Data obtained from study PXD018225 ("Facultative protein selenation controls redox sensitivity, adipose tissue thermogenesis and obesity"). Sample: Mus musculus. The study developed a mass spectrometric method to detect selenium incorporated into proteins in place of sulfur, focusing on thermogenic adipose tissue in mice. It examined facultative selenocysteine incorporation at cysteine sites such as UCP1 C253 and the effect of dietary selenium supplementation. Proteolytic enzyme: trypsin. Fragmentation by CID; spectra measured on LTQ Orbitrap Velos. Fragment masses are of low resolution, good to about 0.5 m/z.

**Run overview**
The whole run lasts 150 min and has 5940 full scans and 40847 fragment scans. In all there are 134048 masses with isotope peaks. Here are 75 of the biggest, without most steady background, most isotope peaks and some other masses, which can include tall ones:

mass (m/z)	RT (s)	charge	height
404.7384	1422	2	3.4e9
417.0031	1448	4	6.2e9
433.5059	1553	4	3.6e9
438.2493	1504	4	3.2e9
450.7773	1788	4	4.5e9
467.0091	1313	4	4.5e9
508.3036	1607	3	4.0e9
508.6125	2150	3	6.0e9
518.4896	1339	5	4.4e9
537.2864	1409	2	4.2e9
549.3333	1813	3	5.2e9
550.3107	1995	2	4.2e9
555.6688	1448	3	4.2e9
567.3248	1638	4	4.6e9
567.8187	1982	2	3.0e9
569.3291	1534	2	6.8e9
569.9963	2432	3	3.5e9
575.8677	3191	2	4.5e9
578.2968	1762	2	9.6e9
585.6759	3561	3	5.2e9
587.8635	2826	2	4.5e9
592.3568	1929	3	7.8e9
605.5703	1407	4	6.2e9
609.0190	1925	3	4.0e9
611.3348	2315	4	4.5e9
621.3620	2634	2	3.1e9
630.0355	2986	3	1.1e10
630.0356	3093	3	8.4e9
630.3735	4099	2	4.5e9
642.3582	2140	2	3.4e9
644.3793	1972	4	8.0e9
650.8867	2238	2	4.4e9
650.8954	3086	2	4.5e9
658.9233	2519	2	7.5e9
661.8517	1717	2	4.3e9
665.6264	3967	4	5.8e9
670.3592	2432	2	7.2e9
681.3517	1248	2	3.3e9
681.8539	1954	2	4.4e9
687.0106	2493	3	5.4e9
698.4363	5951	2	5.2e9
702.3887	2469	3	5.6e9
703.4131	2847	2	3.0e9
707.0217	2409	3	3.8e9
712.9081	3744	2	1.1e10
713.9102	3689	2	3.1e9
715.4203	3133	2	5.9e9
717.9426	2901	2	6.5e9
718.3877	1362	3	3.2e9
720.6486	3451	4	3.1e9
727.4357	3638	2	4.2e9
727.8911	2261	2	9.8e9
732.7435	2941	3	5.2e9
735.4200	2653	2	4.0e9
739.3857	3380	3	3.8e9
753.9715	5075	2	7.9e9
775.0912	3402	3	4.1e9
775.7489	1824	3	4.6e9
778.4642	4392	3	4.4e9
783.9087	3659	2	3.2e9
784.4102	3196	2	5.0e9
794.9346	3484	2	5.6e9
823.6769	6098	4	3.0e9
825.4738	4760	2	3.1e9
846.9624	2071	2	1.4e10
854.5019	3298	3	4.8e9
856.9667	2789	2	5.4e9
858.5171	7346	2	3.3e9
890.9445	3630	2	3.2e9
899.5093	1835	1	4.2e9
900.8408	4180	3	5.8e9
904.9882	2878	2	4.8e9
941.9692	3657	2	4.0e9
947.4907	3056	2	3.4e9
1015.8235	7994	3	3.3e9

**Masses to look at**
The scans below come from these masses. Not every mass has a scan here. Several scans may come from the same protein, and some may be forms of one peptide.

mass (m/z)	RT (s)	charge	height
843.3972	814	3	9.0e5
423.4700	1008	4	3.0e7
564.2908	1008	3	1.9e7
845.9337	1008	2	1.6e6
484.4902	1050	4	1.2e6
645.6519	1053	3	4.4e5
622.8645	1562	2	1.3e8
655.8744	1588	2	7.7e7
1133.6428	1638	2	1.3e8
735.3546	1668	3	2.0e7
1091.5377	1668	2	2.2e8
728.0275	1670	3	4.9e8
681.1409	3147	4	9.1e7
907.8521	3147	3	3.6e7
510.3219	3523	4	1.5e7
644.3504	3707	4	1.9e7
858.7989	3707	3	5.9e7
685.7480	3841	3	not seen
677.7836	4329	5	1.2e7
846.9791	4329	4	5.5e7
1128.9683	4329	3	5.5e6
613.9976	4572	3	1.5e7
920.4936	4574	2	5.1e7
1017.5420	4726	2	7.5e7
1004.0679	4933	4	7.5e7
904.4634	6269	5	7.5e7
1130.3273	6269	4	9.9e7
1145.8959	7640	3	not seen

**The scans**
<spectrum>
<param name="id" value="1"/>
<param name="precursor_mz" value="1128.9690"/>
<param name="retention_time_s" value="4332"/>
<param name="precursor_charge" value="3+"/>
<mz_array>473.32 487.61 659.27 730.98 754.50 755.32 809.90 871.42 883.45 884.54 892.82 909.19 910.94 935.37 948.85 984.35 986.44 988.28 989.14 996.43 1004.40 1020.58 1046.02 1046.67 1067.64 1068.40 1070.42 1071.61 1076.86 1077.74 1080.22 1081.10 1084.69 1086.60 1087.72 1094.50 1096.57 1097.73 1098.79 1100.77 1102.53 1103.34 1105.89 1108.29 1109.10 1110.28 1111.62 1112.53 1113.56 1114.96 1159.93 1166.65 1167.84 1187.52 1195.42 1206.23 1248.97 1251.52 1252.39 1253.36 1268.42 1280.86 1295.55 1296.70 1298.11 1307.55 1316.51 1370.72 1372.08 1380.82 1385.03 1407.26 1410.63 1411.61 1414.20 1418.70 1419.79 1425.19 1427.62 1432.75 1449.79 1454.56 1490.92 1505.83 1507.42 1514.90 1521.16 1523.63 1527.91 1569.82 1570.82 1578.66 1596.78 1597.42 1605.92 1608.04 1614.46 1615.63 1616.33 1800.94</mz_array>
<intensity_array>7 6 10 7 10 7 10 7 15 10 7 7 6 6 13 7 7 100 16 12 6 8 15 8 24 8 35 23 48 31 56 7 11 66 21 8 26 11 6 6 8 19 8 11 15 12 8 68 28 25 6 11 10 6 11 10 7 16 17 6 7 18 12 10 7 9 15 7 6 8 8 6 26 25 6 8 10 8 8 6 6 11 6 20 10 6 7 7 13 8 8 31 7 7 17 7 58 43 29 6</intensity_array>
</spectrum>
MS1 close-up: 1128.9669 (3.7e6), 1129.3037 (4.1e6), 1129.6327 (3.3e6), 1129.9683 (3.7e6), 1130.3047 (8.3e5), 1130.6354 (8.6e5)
Sequences that fit:
* [TMT6plex]-TFFEELAVEDK[TMT6plex]QAGEEEK[TMT6plex]LQK[TMT6plex] (confidence 99%)
Source protein: ATP-binding cassette sub-family F member 1 (Abcf1, Q6P542)
Peaks accounted for: y8 = 1418.70; y10²⁺ +QA = 809.90; y11²⁺ +K[TMT6plex] = 988.28; y11³⁺ = 659.27; y12²⁺ +D = 1046.02; y14²⁺ +VE = 1159.93; y15²⁺ +A = 1195.42; y16²⁺ +L = 1251.52; y17²⁺ +E = 1316.51; y18²⁺ +E = 1380.82; y19²⁺ +F = 1454.56; y20²⁺ +F = 1527.91; b4 = 754.50; b5 +E = 883.45; b6 +L = 996.43; b7 +A = 1067.64; b8 +V = 1166.65; b9 +E = 1295.55; b10 +D = 1410.63; b12²⁺ +K[TMT6plex]Q = 948.85; b15²⁺ +AGE = 1076.86; b17²⁺ +EE = 1206.23; b18²⁺ +K[TMT6plex] = 1385.03; y5-NH3 = 1086.60; b4 iso1 = 755.32; y5-NH3 iso1 = 1087.72; b8 iso1 = 1167.84; b9 iso1 = 1296.70; b10 iso1 = 1411.61

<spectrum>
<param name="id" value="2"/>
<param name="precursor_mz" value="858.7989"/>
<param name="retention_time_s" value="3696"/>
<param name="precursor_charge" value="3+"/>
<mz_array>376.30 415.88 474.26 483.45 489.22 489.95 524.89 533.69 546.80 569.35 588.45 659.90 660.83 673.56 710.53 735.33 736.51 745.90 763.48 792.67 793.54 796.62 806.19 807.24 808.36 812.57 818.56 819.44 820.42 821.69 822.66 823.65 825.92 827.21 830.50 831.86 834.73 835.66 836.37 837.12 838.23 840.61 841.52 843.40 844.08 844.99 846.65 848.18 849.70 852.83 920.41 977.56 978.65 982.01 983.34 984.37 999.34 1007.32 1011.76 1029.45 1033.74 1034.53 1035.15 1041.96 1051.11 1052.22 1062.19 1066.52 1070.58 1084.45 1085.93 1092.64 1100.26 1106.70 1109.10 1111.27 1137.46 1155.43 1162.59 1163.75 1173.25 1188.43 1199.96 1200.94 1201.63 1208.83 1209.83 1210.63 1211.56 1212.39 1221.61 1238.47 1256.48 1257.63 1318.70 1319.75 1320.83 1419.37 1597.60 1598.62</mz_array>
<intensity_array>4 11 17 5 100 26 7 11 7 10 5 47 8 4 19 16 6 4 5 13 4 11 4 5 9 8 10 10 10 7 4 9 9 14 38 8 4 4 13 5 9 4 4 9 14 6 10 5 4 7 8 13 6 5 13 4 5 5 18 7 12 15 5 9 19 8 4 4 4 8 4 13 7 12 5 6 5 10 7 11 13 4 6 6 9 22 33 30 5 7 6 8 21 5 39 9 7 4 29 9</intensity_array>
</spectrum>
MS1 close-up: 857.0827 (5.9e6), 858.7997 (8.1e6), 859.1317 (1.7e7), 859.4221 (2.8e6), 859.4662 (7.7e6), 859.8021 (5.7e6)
Sequences that fit:
* [TMT6plex]-EDGGFTFTATPEDFPK[TMT6plex]K[TMT6plex] (confidence 99%)
Source protein: Transducin beta-like protein 2 (Tbl2, Q9R099)
Peaks accounted for: y1 +K[TMT6plex] = 376.30; y3 +PK[TMT6plex] = 830.50; y3²⁺ = 415.88; y4 +F = 977.56; y4²⁺ = 489.22; y5 +D = 1092.64; y5²⁺ = 546.80; y6 +E = 1221.61; y7 +P = 1318.70; y7²⁺ = 659.90; y8²⁺ +T = 710.53; y9²⁺ +A = 745.90; y10²⁺ +T = 796.62; y12²⁺ +TF = 920.41; y15²⁺ +GGF = 1051.11; b2 +[TMT6plex]-ED = 474.26; b5 +GGF = 735.33; b6 +T = 836.37; b7 +F = 983.34; b8 +T = 1084.45; b9 +A = 1155.43; b10 +T = 1256.48; b13 +PED = 1597.60; y3-H2O = 812.57; y15-H2O²⁺ = 1041.96; b8-H2O²⁺ = 533.69; b9-H2O = 1137.46; b9-H2O²⁺ = 569.35; b10-H2O = 1238.47; a6 = 808.36; b5 iso1 = 736.51; y4 iso1 = 978.65; b7 iso1 = 984.37; b10 iso1 = 1257.63; y7 iso1 = 1319.75; b13 iso1 = 1598.62

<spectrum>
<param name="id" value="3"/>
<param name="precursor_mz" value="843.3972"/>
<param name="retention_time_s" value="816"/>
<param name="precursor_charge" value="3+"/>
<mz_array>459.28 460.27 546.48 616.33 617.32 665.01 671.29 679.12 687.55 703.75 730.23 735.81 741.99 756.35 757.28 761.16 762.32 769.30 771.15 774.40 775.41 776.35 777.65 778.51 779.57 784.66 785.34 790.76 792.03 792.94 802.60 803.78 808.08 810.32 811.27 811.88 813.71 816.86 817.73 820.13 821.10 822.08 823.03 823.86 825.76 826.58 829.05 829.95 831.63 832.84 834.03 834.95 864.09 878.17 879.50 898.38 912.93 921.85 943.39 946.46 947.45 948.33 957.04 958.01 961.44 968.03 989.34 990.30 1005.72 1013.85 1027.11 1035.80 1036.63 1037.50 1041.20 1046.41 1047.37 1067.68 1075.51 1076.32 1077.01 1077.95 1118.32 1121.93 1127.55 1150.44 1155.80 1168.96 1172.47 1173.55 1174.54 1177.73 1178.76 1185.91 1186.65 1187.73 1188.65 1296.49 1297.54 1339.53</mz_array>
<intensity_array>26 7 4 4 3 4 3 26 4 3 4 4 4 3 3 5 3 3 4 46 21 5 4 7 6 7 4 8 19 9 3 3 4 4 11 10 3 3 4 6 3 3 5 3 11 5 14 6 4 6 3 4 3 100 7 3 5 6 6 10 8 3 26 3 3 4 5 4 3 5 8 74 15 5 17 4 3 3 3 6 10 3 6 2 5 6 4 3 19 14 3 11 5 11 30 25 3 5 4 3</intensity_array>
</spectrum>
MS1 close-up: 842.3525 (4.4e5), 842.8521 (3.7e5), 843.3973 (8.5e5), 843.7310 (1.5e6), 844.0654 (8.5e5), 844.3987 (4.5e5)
Sequences that fit:
* [TMT6plex]-GGDTGSGC[Nethylmaleimide]GPGRPEGDSAPAATTR (confidence 99%)
Source protein: VCP nuclear cofactor family member 1 (Vcf1, A2A6P4)
Peaks accounted for: y6 = 616.33; y8 +SA = 774.40; y10 +GD = 946.46; y11 +E = 1075.51; y12 +P = 1172.47; y21²⁺ = 1035.80; b3 +[TMT6plex]-GGD = 459.28; b8 = 989.34; b9 +G = 1046.41; b12²⁺ +PGR = 679.12; b14²⁺ +PE = 792.03; b16²⁺ +GD = 878.17; b20²⁺ = 1041.20; b23²⁺ +ATT = 1177.73; b15-H2O²⁺ = 811.27; b3 iso1 = 460.27; y8 iso1 = 775.41; y10 iso1 = 947.45; b9 iso1 = 1047.37; y12 iso1 = 1173.55

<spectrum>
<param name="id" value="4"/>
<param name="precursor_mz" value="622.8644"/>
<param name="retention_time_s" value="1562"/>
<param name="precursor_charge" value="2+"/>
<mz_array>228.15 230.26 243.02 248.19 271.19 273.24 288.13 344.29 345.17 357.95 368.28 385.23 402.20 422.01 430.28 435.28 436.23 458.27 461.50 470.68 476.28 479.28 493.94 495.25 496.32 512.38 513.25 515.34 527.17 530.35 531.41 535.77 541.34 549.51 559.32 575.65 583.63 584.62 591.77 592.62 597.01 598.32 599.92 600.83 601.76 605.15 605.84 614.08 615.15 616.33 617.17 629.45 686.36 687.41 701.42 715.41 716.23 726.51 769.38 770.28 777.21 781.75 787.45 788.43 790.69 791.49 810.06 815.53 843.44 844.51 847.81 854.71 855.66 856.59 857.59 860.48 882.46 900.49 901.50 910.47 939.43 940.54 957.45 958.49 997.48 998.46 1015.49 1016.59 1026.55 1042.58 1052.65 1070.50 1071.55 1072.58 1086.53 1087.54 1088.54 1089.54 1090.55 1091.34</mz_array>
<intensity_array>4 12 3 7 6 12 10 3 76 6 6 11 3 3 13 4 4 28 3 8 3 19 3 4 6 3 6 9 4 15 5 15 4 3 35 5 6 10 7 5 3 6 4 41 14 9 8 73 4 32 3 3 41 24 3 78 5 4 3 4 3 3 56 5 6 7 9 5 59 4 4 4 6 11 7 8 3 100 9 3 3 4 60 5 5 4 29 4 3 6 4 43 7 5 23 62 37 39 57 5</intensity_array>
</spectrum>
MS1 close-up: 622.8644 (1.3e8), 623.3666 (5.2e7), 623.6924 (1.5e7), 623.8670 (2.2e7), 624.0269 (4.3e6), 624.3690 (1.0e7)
Sequences that fit:
* [TMT6plex]-DLTGVQNLR (confidence 99%)
Source protein: Spectrin alpha chain, non-erythrocytic 1 (Sptan1, P16546)
Peaks accounted for: y2 +LR = 288.13; y3 +N = 402.20; y4 +Q = 530.35; y5 +V = 629.45; y6 +G = 686.36; y7 +T = 787.45; y8 +L = 900.49; b1 +[TMT6plex]-D = 345.17; b2 +L = 458.27; b3 +T = 559.32; b4 +G = 616.33; b5 +V = 715.41; b6 +Q = 843.44; b7 +N = 957.45; b8 +L = 1070.50; y2-NH3 = 271.19; y4-NH3 = 513.25; y7-H2O = 769.38; y8-H2O = 882.46; b3-H2O = 541.34; b4-H2O = 598.32; b7-H2O = 939.43; b7-NH3 = 940.54; b8-H2O = 1052.65; a2 = 430.28; a8 = 1042.58; y3-NH3 or y7-H2O²⁺ = 385.23; prec-H2O²⁺ = 614.08; b4 iso1 = 617.17; b5 iso1 = 716.23; y7 iso1 = 788.43; b6 iso1 = 844.51; y8 iso1 = 901.50; b7 iso1 = 958.49; b8 iso1 = 1071.55

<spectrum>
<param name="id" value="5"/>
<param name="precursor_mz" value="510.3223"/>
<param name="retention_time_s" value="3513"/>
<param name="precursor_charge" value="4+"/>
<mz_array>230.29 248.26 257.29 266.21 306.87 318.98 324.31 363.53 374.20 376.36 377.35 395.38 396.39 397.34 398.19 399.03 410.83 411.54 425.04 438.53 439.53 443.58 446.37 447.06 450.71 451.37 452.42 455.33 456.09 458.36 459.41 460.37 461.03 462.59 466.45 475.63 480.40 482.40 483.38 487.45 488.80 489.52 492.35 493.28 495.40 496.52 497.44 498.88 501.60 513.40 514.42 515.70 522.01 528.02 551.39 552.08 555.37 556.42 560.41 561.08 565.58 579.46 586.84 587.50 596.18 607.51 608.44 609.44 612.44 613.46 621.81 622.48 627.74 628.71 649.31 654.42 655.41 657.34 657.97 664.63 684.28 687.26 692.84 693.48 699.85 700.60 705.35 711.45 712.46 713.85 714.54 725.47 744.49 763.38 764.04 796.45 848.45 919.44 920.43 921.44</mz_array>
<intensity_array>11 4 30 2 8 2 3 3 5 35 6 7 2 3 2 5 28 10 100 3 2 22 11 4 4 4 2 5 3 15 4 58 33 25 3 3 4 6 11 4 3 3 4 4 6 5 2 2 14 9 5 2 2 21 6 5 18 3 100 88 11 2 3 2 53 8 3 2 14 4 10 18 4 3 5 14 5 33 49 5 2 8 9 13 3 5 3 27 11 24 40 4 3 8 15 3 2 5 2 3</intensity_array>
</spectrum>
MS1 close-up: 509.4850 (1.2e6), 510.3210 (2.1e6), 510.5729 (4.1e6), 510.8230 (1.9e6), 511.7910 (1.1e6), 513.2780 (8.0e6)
Sequences that fit:
* [TMT6plex]-VEPVGHAPLLALVHK[TMT6plex] (confidence 99%)
Source protein: E3 ubiquitin-protein ligase TRIP12 (Trip12, G5E870)
Peaks accounted for: y1 +K[TMT6plex] = 376.36; y2 +H = 513.40; y2²⁺ = 257.29; y3 +V = 612.44; y4 +L = 725.47; y8²⁺ = 560.41; y9²⁺ +A = 596.18; y10³⁺ +H = 443.58; y11²⁺ +G = 692.84; y11³⁺ = 462.59; y13³⁺ +PV = 528.02; b2 +[TMT6plex]-VE = 458.36; b3 +P = 555.37; b4 +V = 654.42; b5 +G = 711.45; b6 +H = 848.45; b6²⁺ = 425.04; b7²⁺ +A = 460.37; b9²⁺ +PL = 565.58; b10²⁺ +L = 621.81; b11²⁺ +A = 657.34; b12²⁺ +L = 713.85; b13²⁺ +V = 763.38; y1 iso1 = 377.35; b2 iso1 = 459.41; b3 iso1 = 556.42; y3 iso1 = 613.46; b4 iso1 = 655.41; b5 iso1 = 712.46

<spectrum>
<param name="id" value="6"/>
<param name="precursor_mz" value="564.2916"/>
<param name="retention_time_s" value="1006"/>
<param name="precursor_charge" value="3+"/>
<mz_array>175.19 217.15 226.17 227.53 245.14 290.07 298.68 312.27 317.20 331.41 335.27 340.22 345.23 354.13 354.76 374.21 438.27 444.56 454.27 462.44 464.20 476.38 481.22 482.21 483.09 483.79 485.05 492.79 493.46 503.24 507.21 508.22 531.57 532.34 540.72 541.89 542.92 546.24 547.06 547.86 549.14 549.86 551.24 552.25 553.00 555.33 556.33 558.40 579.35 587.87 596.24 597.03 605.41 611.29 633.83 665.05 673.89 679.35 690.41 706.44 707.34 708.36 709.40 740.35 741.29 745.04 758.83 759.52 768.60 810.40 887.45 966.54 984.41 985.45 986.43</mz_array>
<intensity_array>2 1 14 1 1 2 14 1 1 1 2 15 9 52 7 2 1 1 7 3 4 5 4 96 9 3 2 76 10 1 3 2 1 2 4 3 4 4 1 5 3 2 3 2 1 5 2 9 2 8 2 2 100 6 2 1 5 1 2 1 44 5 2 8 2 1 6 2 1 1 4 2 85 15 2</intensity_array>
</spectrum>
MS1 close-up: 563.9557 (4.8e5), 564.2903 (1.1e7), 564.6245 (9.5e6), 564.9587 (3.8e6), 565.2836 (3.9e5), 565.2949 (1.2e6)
Sequences that fit:
* [TMT6plex]-DHPQPFEEGLHR (confidence 99%)
Source protein: Peroxisomal targeting signal 1 receptor (Pex5, O09012)
Peaks accounted for: y5 = 611.29; y6 +E = 740.35; y7 +F = 887.45; y8 +P = 984.41; y8²⁺ = 492.79; y11²⁺ +HPQ = 673.89; b1 +[TMT6plex]-D = 345.23; b3 +HP = 579.35; b4 +Q = 707.34; b4²⁺ = 354.13; b6²⁺ +PF = 476.38; b7²⁺ +E = 540.72; b11²⁺ = 758.83; a2 = 454.27; a3 = 551.24; y4 or b2 = 482.21; y10²⁺ or b8²⁺ = 605.41; prec-H2O³⁺ = 558.40; b4 iso1 = 708.36; y6 iso1 = 741.29; y8 iso1 = 985.45

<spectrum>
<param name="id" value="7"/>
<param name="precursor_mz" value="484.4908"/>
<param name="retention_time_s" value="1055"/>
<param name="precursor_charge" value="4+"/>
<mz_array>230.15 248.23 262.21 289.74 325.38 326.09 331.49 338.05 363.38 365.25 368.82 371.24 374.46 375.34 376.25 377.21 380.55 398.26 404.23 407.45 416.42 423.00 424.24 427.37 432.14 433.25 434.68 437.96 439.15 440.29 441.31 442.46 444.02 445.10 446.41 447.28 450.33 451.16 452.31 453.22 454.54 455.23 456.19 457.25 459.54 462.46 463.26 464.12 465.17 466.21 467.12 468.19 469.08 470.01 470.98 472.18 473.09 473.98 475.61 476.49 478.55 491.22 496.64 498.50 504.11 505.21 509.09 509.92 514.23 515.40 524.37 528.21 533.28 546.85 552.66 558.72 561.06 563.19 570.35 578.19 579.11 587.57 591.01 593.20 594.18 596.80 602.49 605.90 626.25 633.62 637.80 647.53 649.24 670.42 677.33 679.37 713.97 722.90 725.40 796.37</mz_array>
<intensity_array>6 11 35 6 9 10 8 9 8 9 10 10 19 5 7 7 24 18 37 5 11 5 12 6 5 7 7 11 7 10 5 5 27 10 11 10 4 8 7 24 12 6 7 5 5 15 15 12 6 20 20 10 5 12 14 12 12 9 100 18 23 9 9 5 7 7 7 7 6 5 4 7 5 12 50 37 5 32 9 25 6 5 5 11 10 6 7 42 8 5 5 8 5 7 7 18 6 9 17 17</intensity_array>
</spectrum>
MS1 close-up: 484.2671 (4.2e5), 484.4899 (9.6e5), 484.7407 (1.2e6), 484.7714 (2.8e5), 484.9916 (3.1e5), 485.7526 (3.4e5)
Sequences that fit:
* [TMT6plex]-GHSASVHSFAFSNDSR (confidence 99%)
Source protein: Transducin beta-like protein 2 (Tbl2, Q9R099)
Peaks accounted for: y2 +SR = 262.21; y3 +D = 377.21; y4 +N = 491.22; y5 +S = 578.19; y6 +F = 725.40; y7 +A = 796.37; y13³⁺ = 475.61; b2 +[TMT6plex]-GH = 424.24; b9²⁺ = 570.35; b10²⁺ +A = 605.90; b10³⁺ = 404.23; b11²⁺ +F = 679.37; b12²⁺ +S = 722.90; b14³⁺ +ND = 558.72; y5 iso1 = 579.11

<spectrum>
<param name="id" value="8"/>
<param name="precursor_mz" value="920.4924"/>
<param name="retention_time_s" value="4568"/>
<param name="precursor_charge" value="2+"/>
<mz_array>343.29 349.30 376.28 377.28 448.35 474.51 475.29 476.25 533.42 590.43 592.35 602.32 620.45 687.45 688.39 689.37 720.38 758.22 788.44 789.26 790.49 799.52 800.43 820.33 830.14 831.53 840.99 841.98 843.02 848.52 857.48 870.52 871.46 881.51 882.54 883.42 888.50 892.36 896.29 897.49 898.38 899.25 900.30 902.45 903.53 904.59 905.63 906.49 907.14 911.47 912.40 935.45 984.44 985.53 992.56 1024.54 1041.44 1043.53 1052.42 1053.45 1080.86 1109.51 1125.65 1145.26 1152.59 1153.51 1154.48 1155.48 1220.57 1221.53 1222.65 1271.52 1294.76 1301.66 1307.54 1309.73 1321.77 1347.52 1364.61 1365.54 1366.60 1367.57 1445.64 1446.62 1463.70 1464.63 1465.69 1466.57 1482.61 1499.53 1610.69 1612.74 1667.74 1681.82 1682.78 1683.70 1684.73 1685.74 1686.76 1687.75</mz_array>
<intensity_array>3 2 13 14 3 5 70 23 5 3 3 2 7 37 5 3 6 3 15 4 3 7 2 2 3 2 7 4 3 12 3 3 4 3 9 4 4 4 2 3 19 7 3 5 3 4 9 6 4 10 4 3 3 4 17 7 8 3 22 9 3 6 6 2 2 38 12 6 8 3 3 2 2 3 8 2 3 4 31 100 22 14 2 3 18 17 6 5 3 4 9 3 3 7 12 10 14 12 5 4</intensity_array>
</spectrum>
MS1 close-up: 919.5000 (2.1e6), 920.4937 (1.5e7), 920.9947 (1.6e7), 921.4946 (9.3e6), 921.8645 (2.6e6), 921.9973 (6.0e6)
Sequences that fit:
* [TMT6plex]-FVGSC[Nethylmaleimide]GFTPDVK[TMT6plex] (confidence 99%)
Source protein: Transducin beta-like protein 2 (Tbl2, Q9R099)
Peaks accounted for: y1 +K[TMT6plex] = 376.28; y2 +V = 475.29; y3 +D = 590.43; y4 +P = 687.45; y5 +T = 788.44; y6 +F = 935.45; y7 +G = 992.56; y8 +C[Nethylmaleimide] = 1220.57; y9 +S = 1307.54; y10 +G = 1364.61; y11 +V = 1463.70; b1 +[TMT6plex]-F = 377.28; b2 +V = 476.25; b3 +G = 533.42; b4 +S = 620.45; b5 +C[Nethylmaleimide] = 848.52; b7 +GF = 1052.42; b8 +T = 1153.51; b10 +PD = 1365.54; y11-H2O = 1445.64; b4-H2O = 602.32; a1 = 349.30; a2 = 448.35; a4 = 592.35; a5 = 820.33; prec-H2O²⁺ = 911.47; y4 iso1 = 688.39; y5 iso1 = 789.26; b7 iso1 = 1053.45; b8 iso1 = 1154.48; y8 iso1 = 1221.53; b10 iso1 = 1366.60

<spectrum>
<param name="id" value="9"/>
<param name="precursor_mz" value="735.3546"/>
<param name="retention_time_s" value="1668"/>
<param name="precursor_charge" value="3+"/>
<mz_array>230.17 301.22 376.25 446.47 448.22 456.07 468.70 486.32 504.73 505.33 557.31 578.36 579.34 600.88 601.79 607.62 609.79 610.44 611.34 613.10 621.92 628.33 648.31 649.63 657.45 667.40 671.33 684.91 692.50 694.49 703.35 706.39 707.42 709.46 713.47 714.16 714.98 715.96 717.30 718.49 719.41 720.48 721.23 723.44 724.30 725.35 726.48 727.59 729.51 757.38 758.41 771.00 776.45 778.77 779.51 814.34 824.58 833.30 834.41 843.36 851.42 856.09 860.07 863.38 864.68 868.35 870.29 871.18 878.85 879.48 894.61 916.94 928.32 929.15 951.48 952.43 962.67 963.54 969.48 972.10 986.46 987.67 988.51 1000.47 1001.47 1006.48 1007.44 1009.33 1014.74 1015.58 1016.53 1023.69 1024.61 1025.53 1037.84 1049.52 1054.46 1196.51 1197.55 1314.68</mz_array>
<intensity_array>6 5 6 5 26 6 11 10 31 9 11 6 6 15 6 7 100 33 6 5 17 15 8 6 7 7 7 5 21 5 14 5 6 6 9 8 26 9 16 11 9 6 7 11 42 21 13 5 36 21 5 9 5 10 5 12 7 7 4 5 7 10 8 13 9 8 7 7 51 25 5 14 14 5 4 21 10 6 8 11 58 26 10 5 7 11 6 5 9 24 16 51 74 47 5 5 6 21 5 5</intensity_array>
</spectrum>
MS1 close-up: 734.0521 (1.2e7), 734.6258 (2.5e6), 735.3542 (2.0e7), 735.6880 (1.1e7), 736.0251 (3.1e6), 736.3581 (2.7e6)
Sequences that fit:
* [TMT6plex]-AANAAENDFSVSQAEVSSR + a sodium ion in place of a proton (+21.982 Da) (site open) (confidence 90%)
Source protein: ATP-binding cassette sub-family F member 1 (Abcf1, Q6P542)
Peaks accounted for: y4 = 448.22; y6 +AE = 648.31; y7 +Q = 776.45; y8 +S = 863.38; y9 +V = 962.67; y10 +S = 1049.52; y11 +F = 1196.51; y12²⁺ +D[Cation:Na] = 667.40; y13²⁺ +N = 724.30; y15²⁺ +AE = 824.58; y16²⁺ +A = 860.07; y17²⁺ +N = 916.94; y18²⁺ +A = 952.43; b1 +[TMT6plex]-A = 301.22; b3 +AN = 486.32; b4 +A = 557.31; b5 +A = 628.33; b6 +E = 757.38; b8²⁺ +ND[Cation:Na] = 504.73; b9²⁺ +F = 578.36; b10²⁺ +S = 621.92; b11²⁺ +V = 671.33; b12²⁺ +S = 714.98; b13²⁺ +Q = 778.77; b14²⁺ +A = 814.34; b15²⁺ +E = 878.85; b16²⁺ +V = 928.32; b17²⁺ +S = 972.10; b18²⁺ +S = 1015.58; b5-H2O = 610.44; b18-H2O²⁺ = 1006.48; prec-H2O³⁺ = 729.51; y9 iso1 = 963.54; y11 iso1 = 1197.55

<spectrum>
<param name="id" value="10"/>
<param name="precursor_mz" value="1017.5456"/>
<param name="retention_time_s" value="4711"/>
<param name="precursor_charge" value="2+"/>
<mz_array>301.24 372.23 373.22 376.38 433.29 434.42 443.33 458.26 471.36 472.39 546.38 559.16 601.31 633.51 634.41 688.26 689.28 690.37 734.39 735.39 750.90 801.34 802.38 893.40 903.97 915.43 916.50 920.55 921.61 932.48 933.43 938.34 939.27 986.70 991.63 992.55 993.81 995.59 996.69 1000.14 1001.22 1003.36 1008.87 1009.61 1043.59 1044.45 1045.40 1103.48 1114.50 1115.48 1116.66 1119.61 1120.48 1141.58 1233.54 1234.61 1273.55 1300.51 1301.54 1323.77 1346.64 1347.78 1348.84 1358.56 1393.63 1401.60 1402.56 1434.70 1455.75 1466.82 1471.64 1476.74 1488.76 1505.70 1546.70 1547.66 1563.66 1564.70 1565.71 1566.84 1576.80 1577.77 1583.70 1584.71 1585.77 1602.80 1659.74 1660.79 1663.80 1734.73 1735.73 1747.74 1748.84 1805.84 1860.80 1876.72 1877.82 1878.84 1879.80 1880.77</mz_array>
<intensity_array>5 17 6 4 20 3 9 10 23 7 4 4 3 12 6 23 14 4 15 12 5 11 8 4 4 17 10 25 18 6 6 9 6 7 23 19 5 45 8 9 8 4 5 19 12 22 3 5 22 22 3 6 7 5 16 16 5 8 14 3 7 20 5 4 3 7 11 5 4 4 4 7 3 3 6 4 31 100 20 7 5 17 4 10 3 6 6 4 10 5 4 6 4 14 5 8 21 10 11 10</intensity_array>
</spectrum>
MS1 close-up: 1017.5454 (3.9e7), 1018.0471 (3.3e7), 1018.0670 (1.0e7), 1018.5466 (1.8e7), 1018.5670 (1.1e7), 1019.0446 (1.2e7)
Sequences that fit:
* [TMT6plex]-C[Nethylmaleimide]TELNQAWTSLGK[TMT6plex] (confidence 99%)
Source protein: Spectrin alpha chain, non-erythrocytic 1 (Sptan1, P16546)
Peaks accounted for: y1 +K[TMT6plex] = 376.38; y2 +G = 433.29; y3 +L = 546.38; y4 +S = 633.51; y5 +T = 734.39; y6 +W = 920.55; y7 +A = 991.63; y8 +Q = 1119.61; y9 +N = 1233.54; y12 +TEL = 1576.80; b1 +[TMT6plex]-C[Nethylmaleimide] = 458.26; b2 +T = 559.16; b3 +E = 688.26; b4 +L = 801.34; b5 +N = 915.43; b6 +Q = 1043.59; b7 +A = 1114.50; b8 +W = 1300.51; b9 +T = 1401.60; b10 +S = 1488.76; b10-NH3 = 1471.64; b11-H2O = 1583.70; b11-NH3 = 1584.71; y2 iso1 = 434.42; y4 iso1 = 634.41; b3 iso1 = 689.28; b5 iso1 = 916.50; y6 iso1 = 921.61; b11-NH3 iso1 = 1585.77

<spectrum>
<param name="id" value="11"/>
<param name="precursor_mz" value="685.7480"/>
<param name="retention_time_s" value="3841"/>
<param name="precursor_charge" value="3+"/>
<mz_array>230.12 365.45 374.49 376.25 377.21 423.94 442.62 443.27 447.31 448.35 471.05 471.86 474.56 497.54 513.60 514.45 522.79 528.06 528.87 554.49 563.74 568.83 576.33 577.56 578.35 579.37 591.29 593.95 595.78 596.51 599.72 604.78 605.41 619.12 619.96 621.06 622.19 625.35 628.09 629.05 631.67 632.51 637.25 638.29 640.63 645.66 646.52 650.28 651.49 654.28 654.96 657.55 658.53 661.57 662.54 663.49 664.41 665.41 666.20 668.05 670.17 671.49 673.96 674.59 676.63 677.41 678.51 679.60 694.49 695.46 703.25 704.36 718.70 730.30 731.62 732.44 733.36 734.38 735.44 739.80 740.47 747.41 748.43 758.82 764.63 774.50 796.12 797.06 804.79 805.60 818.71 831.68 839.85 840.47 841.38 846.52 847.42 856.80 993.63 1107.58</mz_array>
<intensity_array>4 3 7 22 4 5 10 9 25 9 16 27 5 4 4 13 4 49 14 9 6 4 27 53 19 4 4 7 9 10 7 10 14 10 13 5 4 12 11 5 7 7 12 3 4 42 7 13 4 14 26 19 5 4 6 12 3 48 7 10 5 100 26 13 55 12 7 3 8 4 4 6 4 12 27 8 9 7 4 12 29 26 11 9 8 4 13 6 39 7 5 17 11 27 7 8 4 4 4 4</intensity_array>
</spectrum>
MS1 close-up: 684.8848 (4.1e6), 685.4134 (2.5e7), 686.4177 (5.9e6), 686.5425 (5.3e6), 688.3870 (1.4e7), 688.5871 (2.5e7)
Sequences that fit:
* [TMT6plex]-EGIFAVDTM[Oxidation]LK[TMT6plex]K[TMT6plex] (confidence 95%)
Source protein: E3 ubiquitin-protein ligase TRIP12 (Trip12, G5E870)
Peaks accounted for: y1 +K[TMT6plex] = 376.25; y2 +K[TMT6plex] = 733.36; y4 +M[Oxidation]L = 993.63; y7²⁺ +VDT = 654.96; b4 = 676.63; b5 +A = 747.41; b11-H2O²⁺ = 831.68; b9-H2O²⁺ or y6-H2O²⁺ = 596.51; y6²⁺ or b9²⁺ = 605.41; y3 or b6 = 846.52; y1 iso1 = 377.21; b5 iso1 = 748.43

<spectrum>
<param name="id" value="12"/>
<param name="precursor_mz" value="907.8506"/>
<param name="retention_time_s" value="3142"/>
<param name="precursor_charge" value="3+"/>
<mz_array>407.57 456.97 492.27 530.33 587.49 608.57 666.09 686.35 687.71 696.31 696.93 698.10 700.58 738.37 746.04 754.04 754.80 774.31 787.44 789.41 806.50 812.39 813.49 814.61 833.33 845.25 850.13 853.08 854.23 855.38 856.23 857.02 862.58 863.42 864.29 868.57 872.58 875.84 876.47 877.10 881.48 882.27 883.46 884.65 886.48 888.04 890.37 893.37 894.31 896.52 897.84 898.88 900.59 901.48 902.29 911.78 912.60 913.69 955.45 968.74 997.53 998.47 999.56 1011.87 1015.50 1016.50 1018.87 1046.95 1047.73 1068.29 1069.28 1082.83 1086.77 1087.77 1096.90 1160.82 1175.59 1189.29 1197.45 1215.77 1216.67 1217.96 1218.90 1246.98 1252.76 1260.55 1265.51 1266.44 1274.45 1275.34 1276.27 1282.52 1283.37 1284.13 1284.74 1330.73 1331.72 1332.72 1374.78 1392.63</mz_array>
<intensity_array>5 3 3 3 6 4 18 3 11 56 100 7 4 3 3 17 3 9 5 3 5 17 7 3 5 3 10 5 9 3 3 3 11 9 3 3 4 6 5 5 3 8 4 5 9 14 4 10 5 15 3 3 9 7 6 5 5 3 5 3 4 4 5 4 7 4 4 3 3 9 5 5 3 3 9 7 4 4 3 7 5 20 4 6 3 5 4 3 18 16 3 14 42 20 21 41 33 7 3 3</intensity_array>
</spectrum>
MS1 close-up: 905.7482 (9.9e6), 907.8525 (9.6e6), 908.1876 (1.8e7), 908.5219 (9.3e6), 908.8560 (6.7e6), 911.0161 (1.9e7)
Compared with scan 4, this peptide measures about 1476.82 Da heavier. The peaks in common include that scan's y4, y6, y7 and y8.
Sequences that fit:
* [TMT6plex]-K[TMT6plex]LLVSSEDYGRDLTGVQNLR (confidence 99%)
Source protein: Spectrin alpha chain, non-erythrocytic 1 (Sptan1, P16546)
Peaks accounted for: y4 = 530.33; y6 +GV = 686.35; y7 +T = 787.44; y8 +L = 900.59; y9 +D = 1015.50; y12²⁺ +YGR = 696.31; y13²⁺ +D = 754.04; y19²⁺ = 1068.29; b1 +[TMT6plex]-K[TMT6plex] = 587.49; b2 +L = 700.58; b4 +LV = 912.60; b5 +S = 999.56; b6 +S = 1086.77; b7 +E = 1215.77; b8 +D = 1330.73; b8²⁺ = 666.09; b11²⁺ +YGR = 854.23; b16²⁺ = 1096.90; b17³⁺ +Q = 774.31; b18²⁺ +N = 1217.96; b18³⁺ = 812.39; b19²⁺ +L = 1274.45; b19³⁺ = 850.13; y16-H2O²⁺ = 896.52; b4 iso1 = 913.69; y9 iso1 = 1016.50; b7 iso1 = 1216.67; b8 iso1 = 1331.72

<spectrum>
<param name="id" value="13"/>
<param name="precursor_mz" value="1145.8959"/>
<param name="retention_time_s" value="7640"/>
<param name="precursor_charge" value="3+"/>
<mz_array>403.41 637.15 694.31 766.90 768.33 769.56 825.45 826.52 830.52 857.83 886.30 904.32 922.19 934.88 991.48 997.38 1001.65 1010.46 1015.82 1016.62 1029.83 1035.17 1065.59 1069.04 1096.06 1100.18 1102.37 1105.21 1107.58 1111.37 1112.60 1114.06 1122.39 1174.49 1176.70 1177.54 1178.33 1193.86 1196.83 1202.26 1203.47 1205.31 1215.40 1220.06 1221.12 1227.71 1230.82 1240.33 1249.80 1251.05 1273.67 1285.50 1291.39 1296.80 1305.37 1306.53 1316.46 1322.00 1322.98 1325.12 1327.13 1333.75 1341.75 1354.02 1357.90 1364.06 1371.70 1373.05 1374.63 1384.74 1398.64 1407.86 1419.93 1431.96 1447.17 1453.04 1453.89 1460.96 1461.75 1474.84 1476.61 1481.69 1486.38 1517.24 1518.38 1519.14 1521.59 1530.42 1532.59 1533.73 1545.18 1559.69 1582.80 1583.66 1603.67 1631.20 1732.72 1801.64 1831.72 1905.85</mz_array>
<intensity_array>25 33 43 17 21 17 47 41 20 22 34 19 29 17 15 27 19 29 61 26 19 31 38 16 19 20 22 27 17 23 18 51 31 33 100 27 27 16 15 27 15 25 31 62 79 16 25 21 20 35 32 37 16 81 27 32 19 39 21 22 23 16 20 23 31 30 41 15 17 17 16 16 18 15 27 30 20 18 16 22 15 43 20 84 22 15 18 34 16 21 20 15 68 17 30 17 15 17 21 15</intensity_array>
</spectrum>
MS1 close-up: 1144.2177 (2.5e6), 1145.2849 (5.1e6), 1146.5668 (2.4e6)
Sequences that fit:
* [TMT6plex]-VAEDLESEGLMAEEVQAVQQQEVYGAMPR (confidence 90%)
Source protein: Spectrin alpha chain, non-erythrocytic 1 (Sptan1, P16546)
Peaks accounted for: y6 = 694.31; y8 +EV = 922.19; y11 +QQQ = 1306.53; y13 +AV = 1476.61; b6 = 886.30; b8 +SE = 1102.37; b12 = 1474.84; b13 +E = 1603.67; b14 +E = 1732.72; b15 +V = 1831.72; b17²⁺ +QA = 1015.82; b18²⁺ +V = 1065.59; b20²⁺ +QQ = 1193.86; b22²⁺ +QE = 1322.00; b23²⁺ +V = 1371.70; b24²⁺ +Y = 1453.04; b25²⁺ +G = 1481.69; b26²⁺ +A = 1517.24; b27²⁺ +M = 1582.80; b28²⁺ +P = 1631.20; y8-H2O = 904.32; b14-H2O²⁺ = 857.83

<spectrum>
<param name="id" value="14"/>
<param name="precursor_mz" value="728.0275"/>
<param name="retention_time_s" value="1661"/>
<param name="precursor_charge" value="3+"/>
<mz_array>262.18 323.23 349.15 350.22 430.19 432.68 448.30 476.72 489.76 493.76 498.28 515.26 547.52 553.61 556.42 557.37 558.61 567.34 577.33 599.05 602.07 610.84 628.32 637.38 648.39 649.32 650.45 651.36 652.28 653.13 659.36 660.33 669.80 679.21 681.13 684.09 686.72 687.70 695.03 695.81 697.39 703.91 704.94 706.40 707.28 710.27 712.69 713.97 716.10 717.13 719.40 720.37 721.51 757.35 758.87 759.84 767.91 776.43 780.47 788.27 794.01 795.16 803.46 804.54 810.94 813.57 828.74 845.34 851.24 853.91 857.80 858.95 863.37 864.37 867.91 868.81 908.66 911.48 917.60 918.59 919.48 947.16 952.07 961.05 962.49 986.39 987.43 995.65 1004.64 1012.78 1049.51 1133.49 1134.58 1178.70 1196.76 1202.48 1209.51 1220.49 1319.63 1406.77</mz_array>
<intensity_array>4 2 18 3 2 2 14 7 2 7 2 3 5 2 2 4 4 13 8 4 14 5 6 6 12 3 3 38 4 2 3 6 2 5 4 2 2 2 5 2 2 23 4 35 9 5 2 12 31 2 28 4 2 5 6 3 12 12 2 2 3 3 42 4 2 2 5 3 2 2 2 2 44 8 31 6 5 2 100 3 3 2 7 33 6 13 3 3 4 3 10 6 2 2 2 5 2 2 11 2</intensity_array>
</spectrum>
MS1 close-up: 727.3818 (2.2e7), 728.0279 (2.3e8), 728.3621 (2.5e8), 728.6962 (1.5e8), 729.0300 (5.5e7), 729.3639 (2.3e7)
Relative to scan 9, the neutral mass is about 21.98 Da lighter. The peaks in common include scan 9's b5, b6, y4, y6, y7, y8, y9 and y10. Shifted by that mass, divided by the ion's charge: scan 9's b9²⁺ to 567.34, b11²⁺ to 660.33, b12²⁺ to 703.91, b13²⁺ to 767.91, b14²⁺ to 803.46.
Sequences that fit:
* [TMT6plex]-AANAAENDFSVSQAEVSSR (confidence 99%)
Source protein: ATP-binding cassette sub-family F member 1 (Abcf1, Q6P542)
Peaks accounted for: y2 +SR = 262.18; y3 +S = 349.15; y4 +V = 448.30; y5 +E = 577.33; y6 +A = 648.39; y7 +Q = 776.43; y8 +S = 863.37; y9 +V = 962.49; y10 +S = 1049.51; y15²⁺ = 813.57; b4 = 557.37; b5 +A = 628.32; b6 +E = 757.35; b8 +ND = 986.39; b9 +F = 1133.49; b9²⁺ = 567.34; b10 +S = 1220.49; b11 +V = 1319.63; b11²⁺ = 660.33; b12 +S = 1406.77; b12²⁺ = 703.91; b13²⁺ +Q = 767.91; b14²⁺ +A = 803.46; b15²⁺ +E = 867.91; b16²⁺ +V = 917.60; b17²⁺ +S = 961.05; b10-H2O²⁺ = 602.07; b11-H2O²⁺ = 651.36; y3 iso1 = 350.22; y6 iso1 = 649.32; y8 iso1 = 864.37; b8 iso1 = 987.43; b9 iso1 = 1134.58

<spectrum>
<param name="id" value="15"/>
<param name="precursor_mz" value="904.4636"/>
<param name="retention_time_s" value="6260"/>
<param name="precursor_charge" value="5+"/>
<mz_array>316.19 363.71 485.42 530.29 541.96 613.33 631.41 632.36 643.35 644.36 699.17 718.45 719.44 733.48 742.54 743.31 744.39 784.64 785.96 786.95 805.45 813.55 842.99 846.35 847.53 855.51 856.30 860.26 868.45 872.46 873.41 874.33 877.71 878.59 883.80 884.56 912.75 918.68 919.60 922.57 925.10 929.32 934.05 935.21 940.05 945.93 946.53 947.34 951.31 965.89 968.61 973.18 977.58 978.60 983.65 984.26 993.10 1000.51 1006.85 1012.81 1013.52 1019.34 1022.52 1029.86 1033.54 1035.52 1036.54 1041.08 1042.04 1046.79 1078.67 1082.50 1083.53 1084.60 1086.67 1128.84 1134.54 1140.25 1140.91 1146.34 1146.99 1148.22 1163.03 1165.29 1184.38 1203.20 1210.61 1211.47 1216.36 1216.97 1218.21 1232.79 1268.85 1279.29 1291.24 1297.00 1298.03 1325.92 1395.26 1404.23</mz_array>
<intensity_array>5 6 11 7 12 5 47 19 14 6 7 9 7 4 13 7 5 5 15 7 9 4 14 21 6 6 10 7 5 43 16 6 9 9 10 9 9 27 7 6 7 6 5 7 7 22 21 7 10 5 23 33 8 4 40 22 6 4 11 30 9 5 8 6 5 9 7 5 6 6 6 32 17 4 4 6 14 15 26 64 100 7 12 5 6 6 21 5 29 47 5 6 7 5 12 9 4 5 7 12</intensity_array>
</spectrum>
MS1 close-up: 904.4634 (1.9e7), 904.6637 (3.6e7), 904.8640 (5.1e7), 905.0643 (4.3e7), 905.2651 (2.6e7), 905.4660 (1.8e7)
Sequences that fit:
* [TMT6plex]-NEGITQPLPDSPK[TMT6plex]PMGTDQAIDALSSDFTC[Nethylmaleimide]SSPTGK[TMT6plex] (confidence 99%)
Source protein: Calpastatin (Cast, P51125)
Peaks accounted for: y4 = 631.41; y5 +S = 718.45; y6 +S = 805.45; y7 +C[Nethylmaleimide] = 1033.54; y8 +T = 1134.54; y11²⁺ +SDF = 742.54; y12²⁺ +S = 785.96; y28³⁺ = 1146.34; y30³⁺ +PL = 1216.36; b3 +[TMT6plex]-NEG = 530.29; b4 +I = 643.35; b6 +TQ = 872.46; b7²⁺ +P = 485.42; b8 +L = 1082.50; b8²⁺ = 541.96; b13²⁺ = 918.68; b20²⁺ = 1268.85; y4-H2O = 613.33; b6-NH3 = 855.51; y19-H2O²⁺ or y28-H2O³⁺ = 1140.25; y4 iso1 = 632.36; b4 iso1 = 644.36; b6 iso1 = 873.41; b8 iso1 = 1083.53

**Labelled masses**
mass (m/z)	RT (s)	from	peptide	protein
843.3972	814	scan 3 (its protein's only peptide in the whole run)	[TMT6plex]-GGDTGSGC[Nethylmaleimide]GPGRPEGDSAPAATTR	Vcf1 (rests on one peptide)
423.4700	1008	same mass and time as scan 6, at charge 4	[TMT6plex]-DHPQPFEEGLHR	Pex5
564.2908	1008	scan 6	[TMT6plex]-DHPQPFEEGLHR	Pex5
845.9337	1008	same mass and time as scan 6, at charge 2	[TMT6plex]-DHPQPFEEGLHR	Pex5
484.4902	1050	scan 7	[TMT6plex]-GHSASVHSFAFSNDSR	Tbl2
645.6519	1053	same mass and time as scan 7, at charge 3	[TMT6plex]-GHSASVHSFAFSNDSR	Tbl2
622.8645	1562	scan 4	[TMT6plex]-DLTGVQNLR	Sptan1
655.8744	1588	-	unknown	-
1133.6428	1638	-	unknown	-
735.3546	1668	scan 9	[TMT6plex]-AANAAENDFSVSQAEVSSR + a sodium ion in place of a proton (+21.982 Da) (site open)	Abcf1
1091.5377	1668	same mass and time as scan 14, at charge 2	[TMT6plex]-AANAAENDFSVSQAEVSSR	Abcf1
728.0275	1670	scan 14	[TMT6plex]-AANAAENDFSVSQAEVSSR	Abcf1
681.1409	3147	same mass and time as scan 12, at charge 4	[TMT6plex]-K[TMT6plex]LLVSSEDYGRDLTGVQNLR	Sptan1
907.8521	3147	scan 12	[TMT6plex]-K[TMT6plex]LLVSSEDYGRDLTGVQNLR	Sptan1
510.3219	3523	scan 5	[TMT6plex]-VEPVGHAPLLALVHK[TMT6plex]	Trip12
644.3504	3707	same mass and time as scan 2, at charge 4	[TMT6plex]-EDGGFTFTATPEDFPK[TMT6plex]K[TMT6plex]	Tbl2
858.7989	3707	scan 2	[TMT6plex]-EDGGFTFTATPEDFPK[TMT6plex]K[TMT6plex]	Tbl2
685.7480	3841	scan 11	[TMT6plex]-EGIFAVDTM[Oxidation]LK[TMT6plex]K[TMT6plex]	Trip12
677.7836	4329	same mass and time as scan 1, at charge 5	[TMT6plex]-TFFEELAVEDK[TMT6plex]QAGEEEK[TMT6plex]LQK[TMT6plex]	Abcf1
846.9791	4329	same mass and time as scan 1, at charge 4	[TMT6plex]-TFFEELAVEDK[TMT6plex]QAGEEEK[TMT6plex]LQK[TMT6plex]	Abcf1
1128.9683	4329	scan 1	[TMT6plex]-TFFEELAVEDK[TMT6plex]QAGEEEK[TMT6plex]LQK[TMT6plex]	Abcf1
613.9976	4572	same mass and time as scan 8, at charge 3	[TMT6plex]-FVGSC[Nethylmaleimide]GFTPDVK[TMT6plex]	Tbl2
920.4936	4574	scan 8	[TMT6plex]-FVGSC[Nethylmaleimide]GFTPDVK[TMT6plex]	Tbl2
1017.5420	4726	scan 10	[TMT6plex]-C[Nethylmaleimide]TELNQAWTSLGK[TMT6plex]	Sptan1
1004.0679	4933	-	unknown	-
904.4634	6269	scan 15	[TMT6plex]-NEGITQPLPDSPK[TMT6plex]PMGTDQAIDALSSDFTC[Nethylmaleimide]SSPTGK[TMT6plex]	Cast
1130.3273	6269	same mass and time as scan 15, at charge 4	[TMT6plex]-NEGITQPLPDSPK[TMT6plex]PMGTDQAIDALSSDFTC[Nethylmaleimide]SSPTGK[TMT6plex]	Cast
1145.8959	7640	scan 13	[TMT6plex]-VAEDLESEGLMAEEVQAVQQQEVYGAMPR	Sptan1

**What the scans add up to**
- Scans 1, 9 and 14: 2 peptides of ATP-binding cassette sub-family F member 1 (Abcf1, Q6P542). These scans cover residues 40-60 and 268-286 of its 837 residues.
- Scans 2, 7 and 8: 3 peptides of Transducin beta-like protein 2 (Tbl2, Q9R099). These scans cover residues 166-182, 239-250 and 273-288 of its 442 residues.
- Scans 4, 10, 12 and 13: 4 peptides of Spectrin alpha chain, non-erythrocytic 1 (Sptan1, P16546). These scans cover residues 1153-1181, 1314-1326 and 1784-1803 of its 2472 residues.
- Scans 5 and 11: 2 peptides of E3 ubiquitin-protein ligase TRIP12 (Trip12, G5E870). These scans cover residues 747-758 and 1240-1254 of its 2025 residues.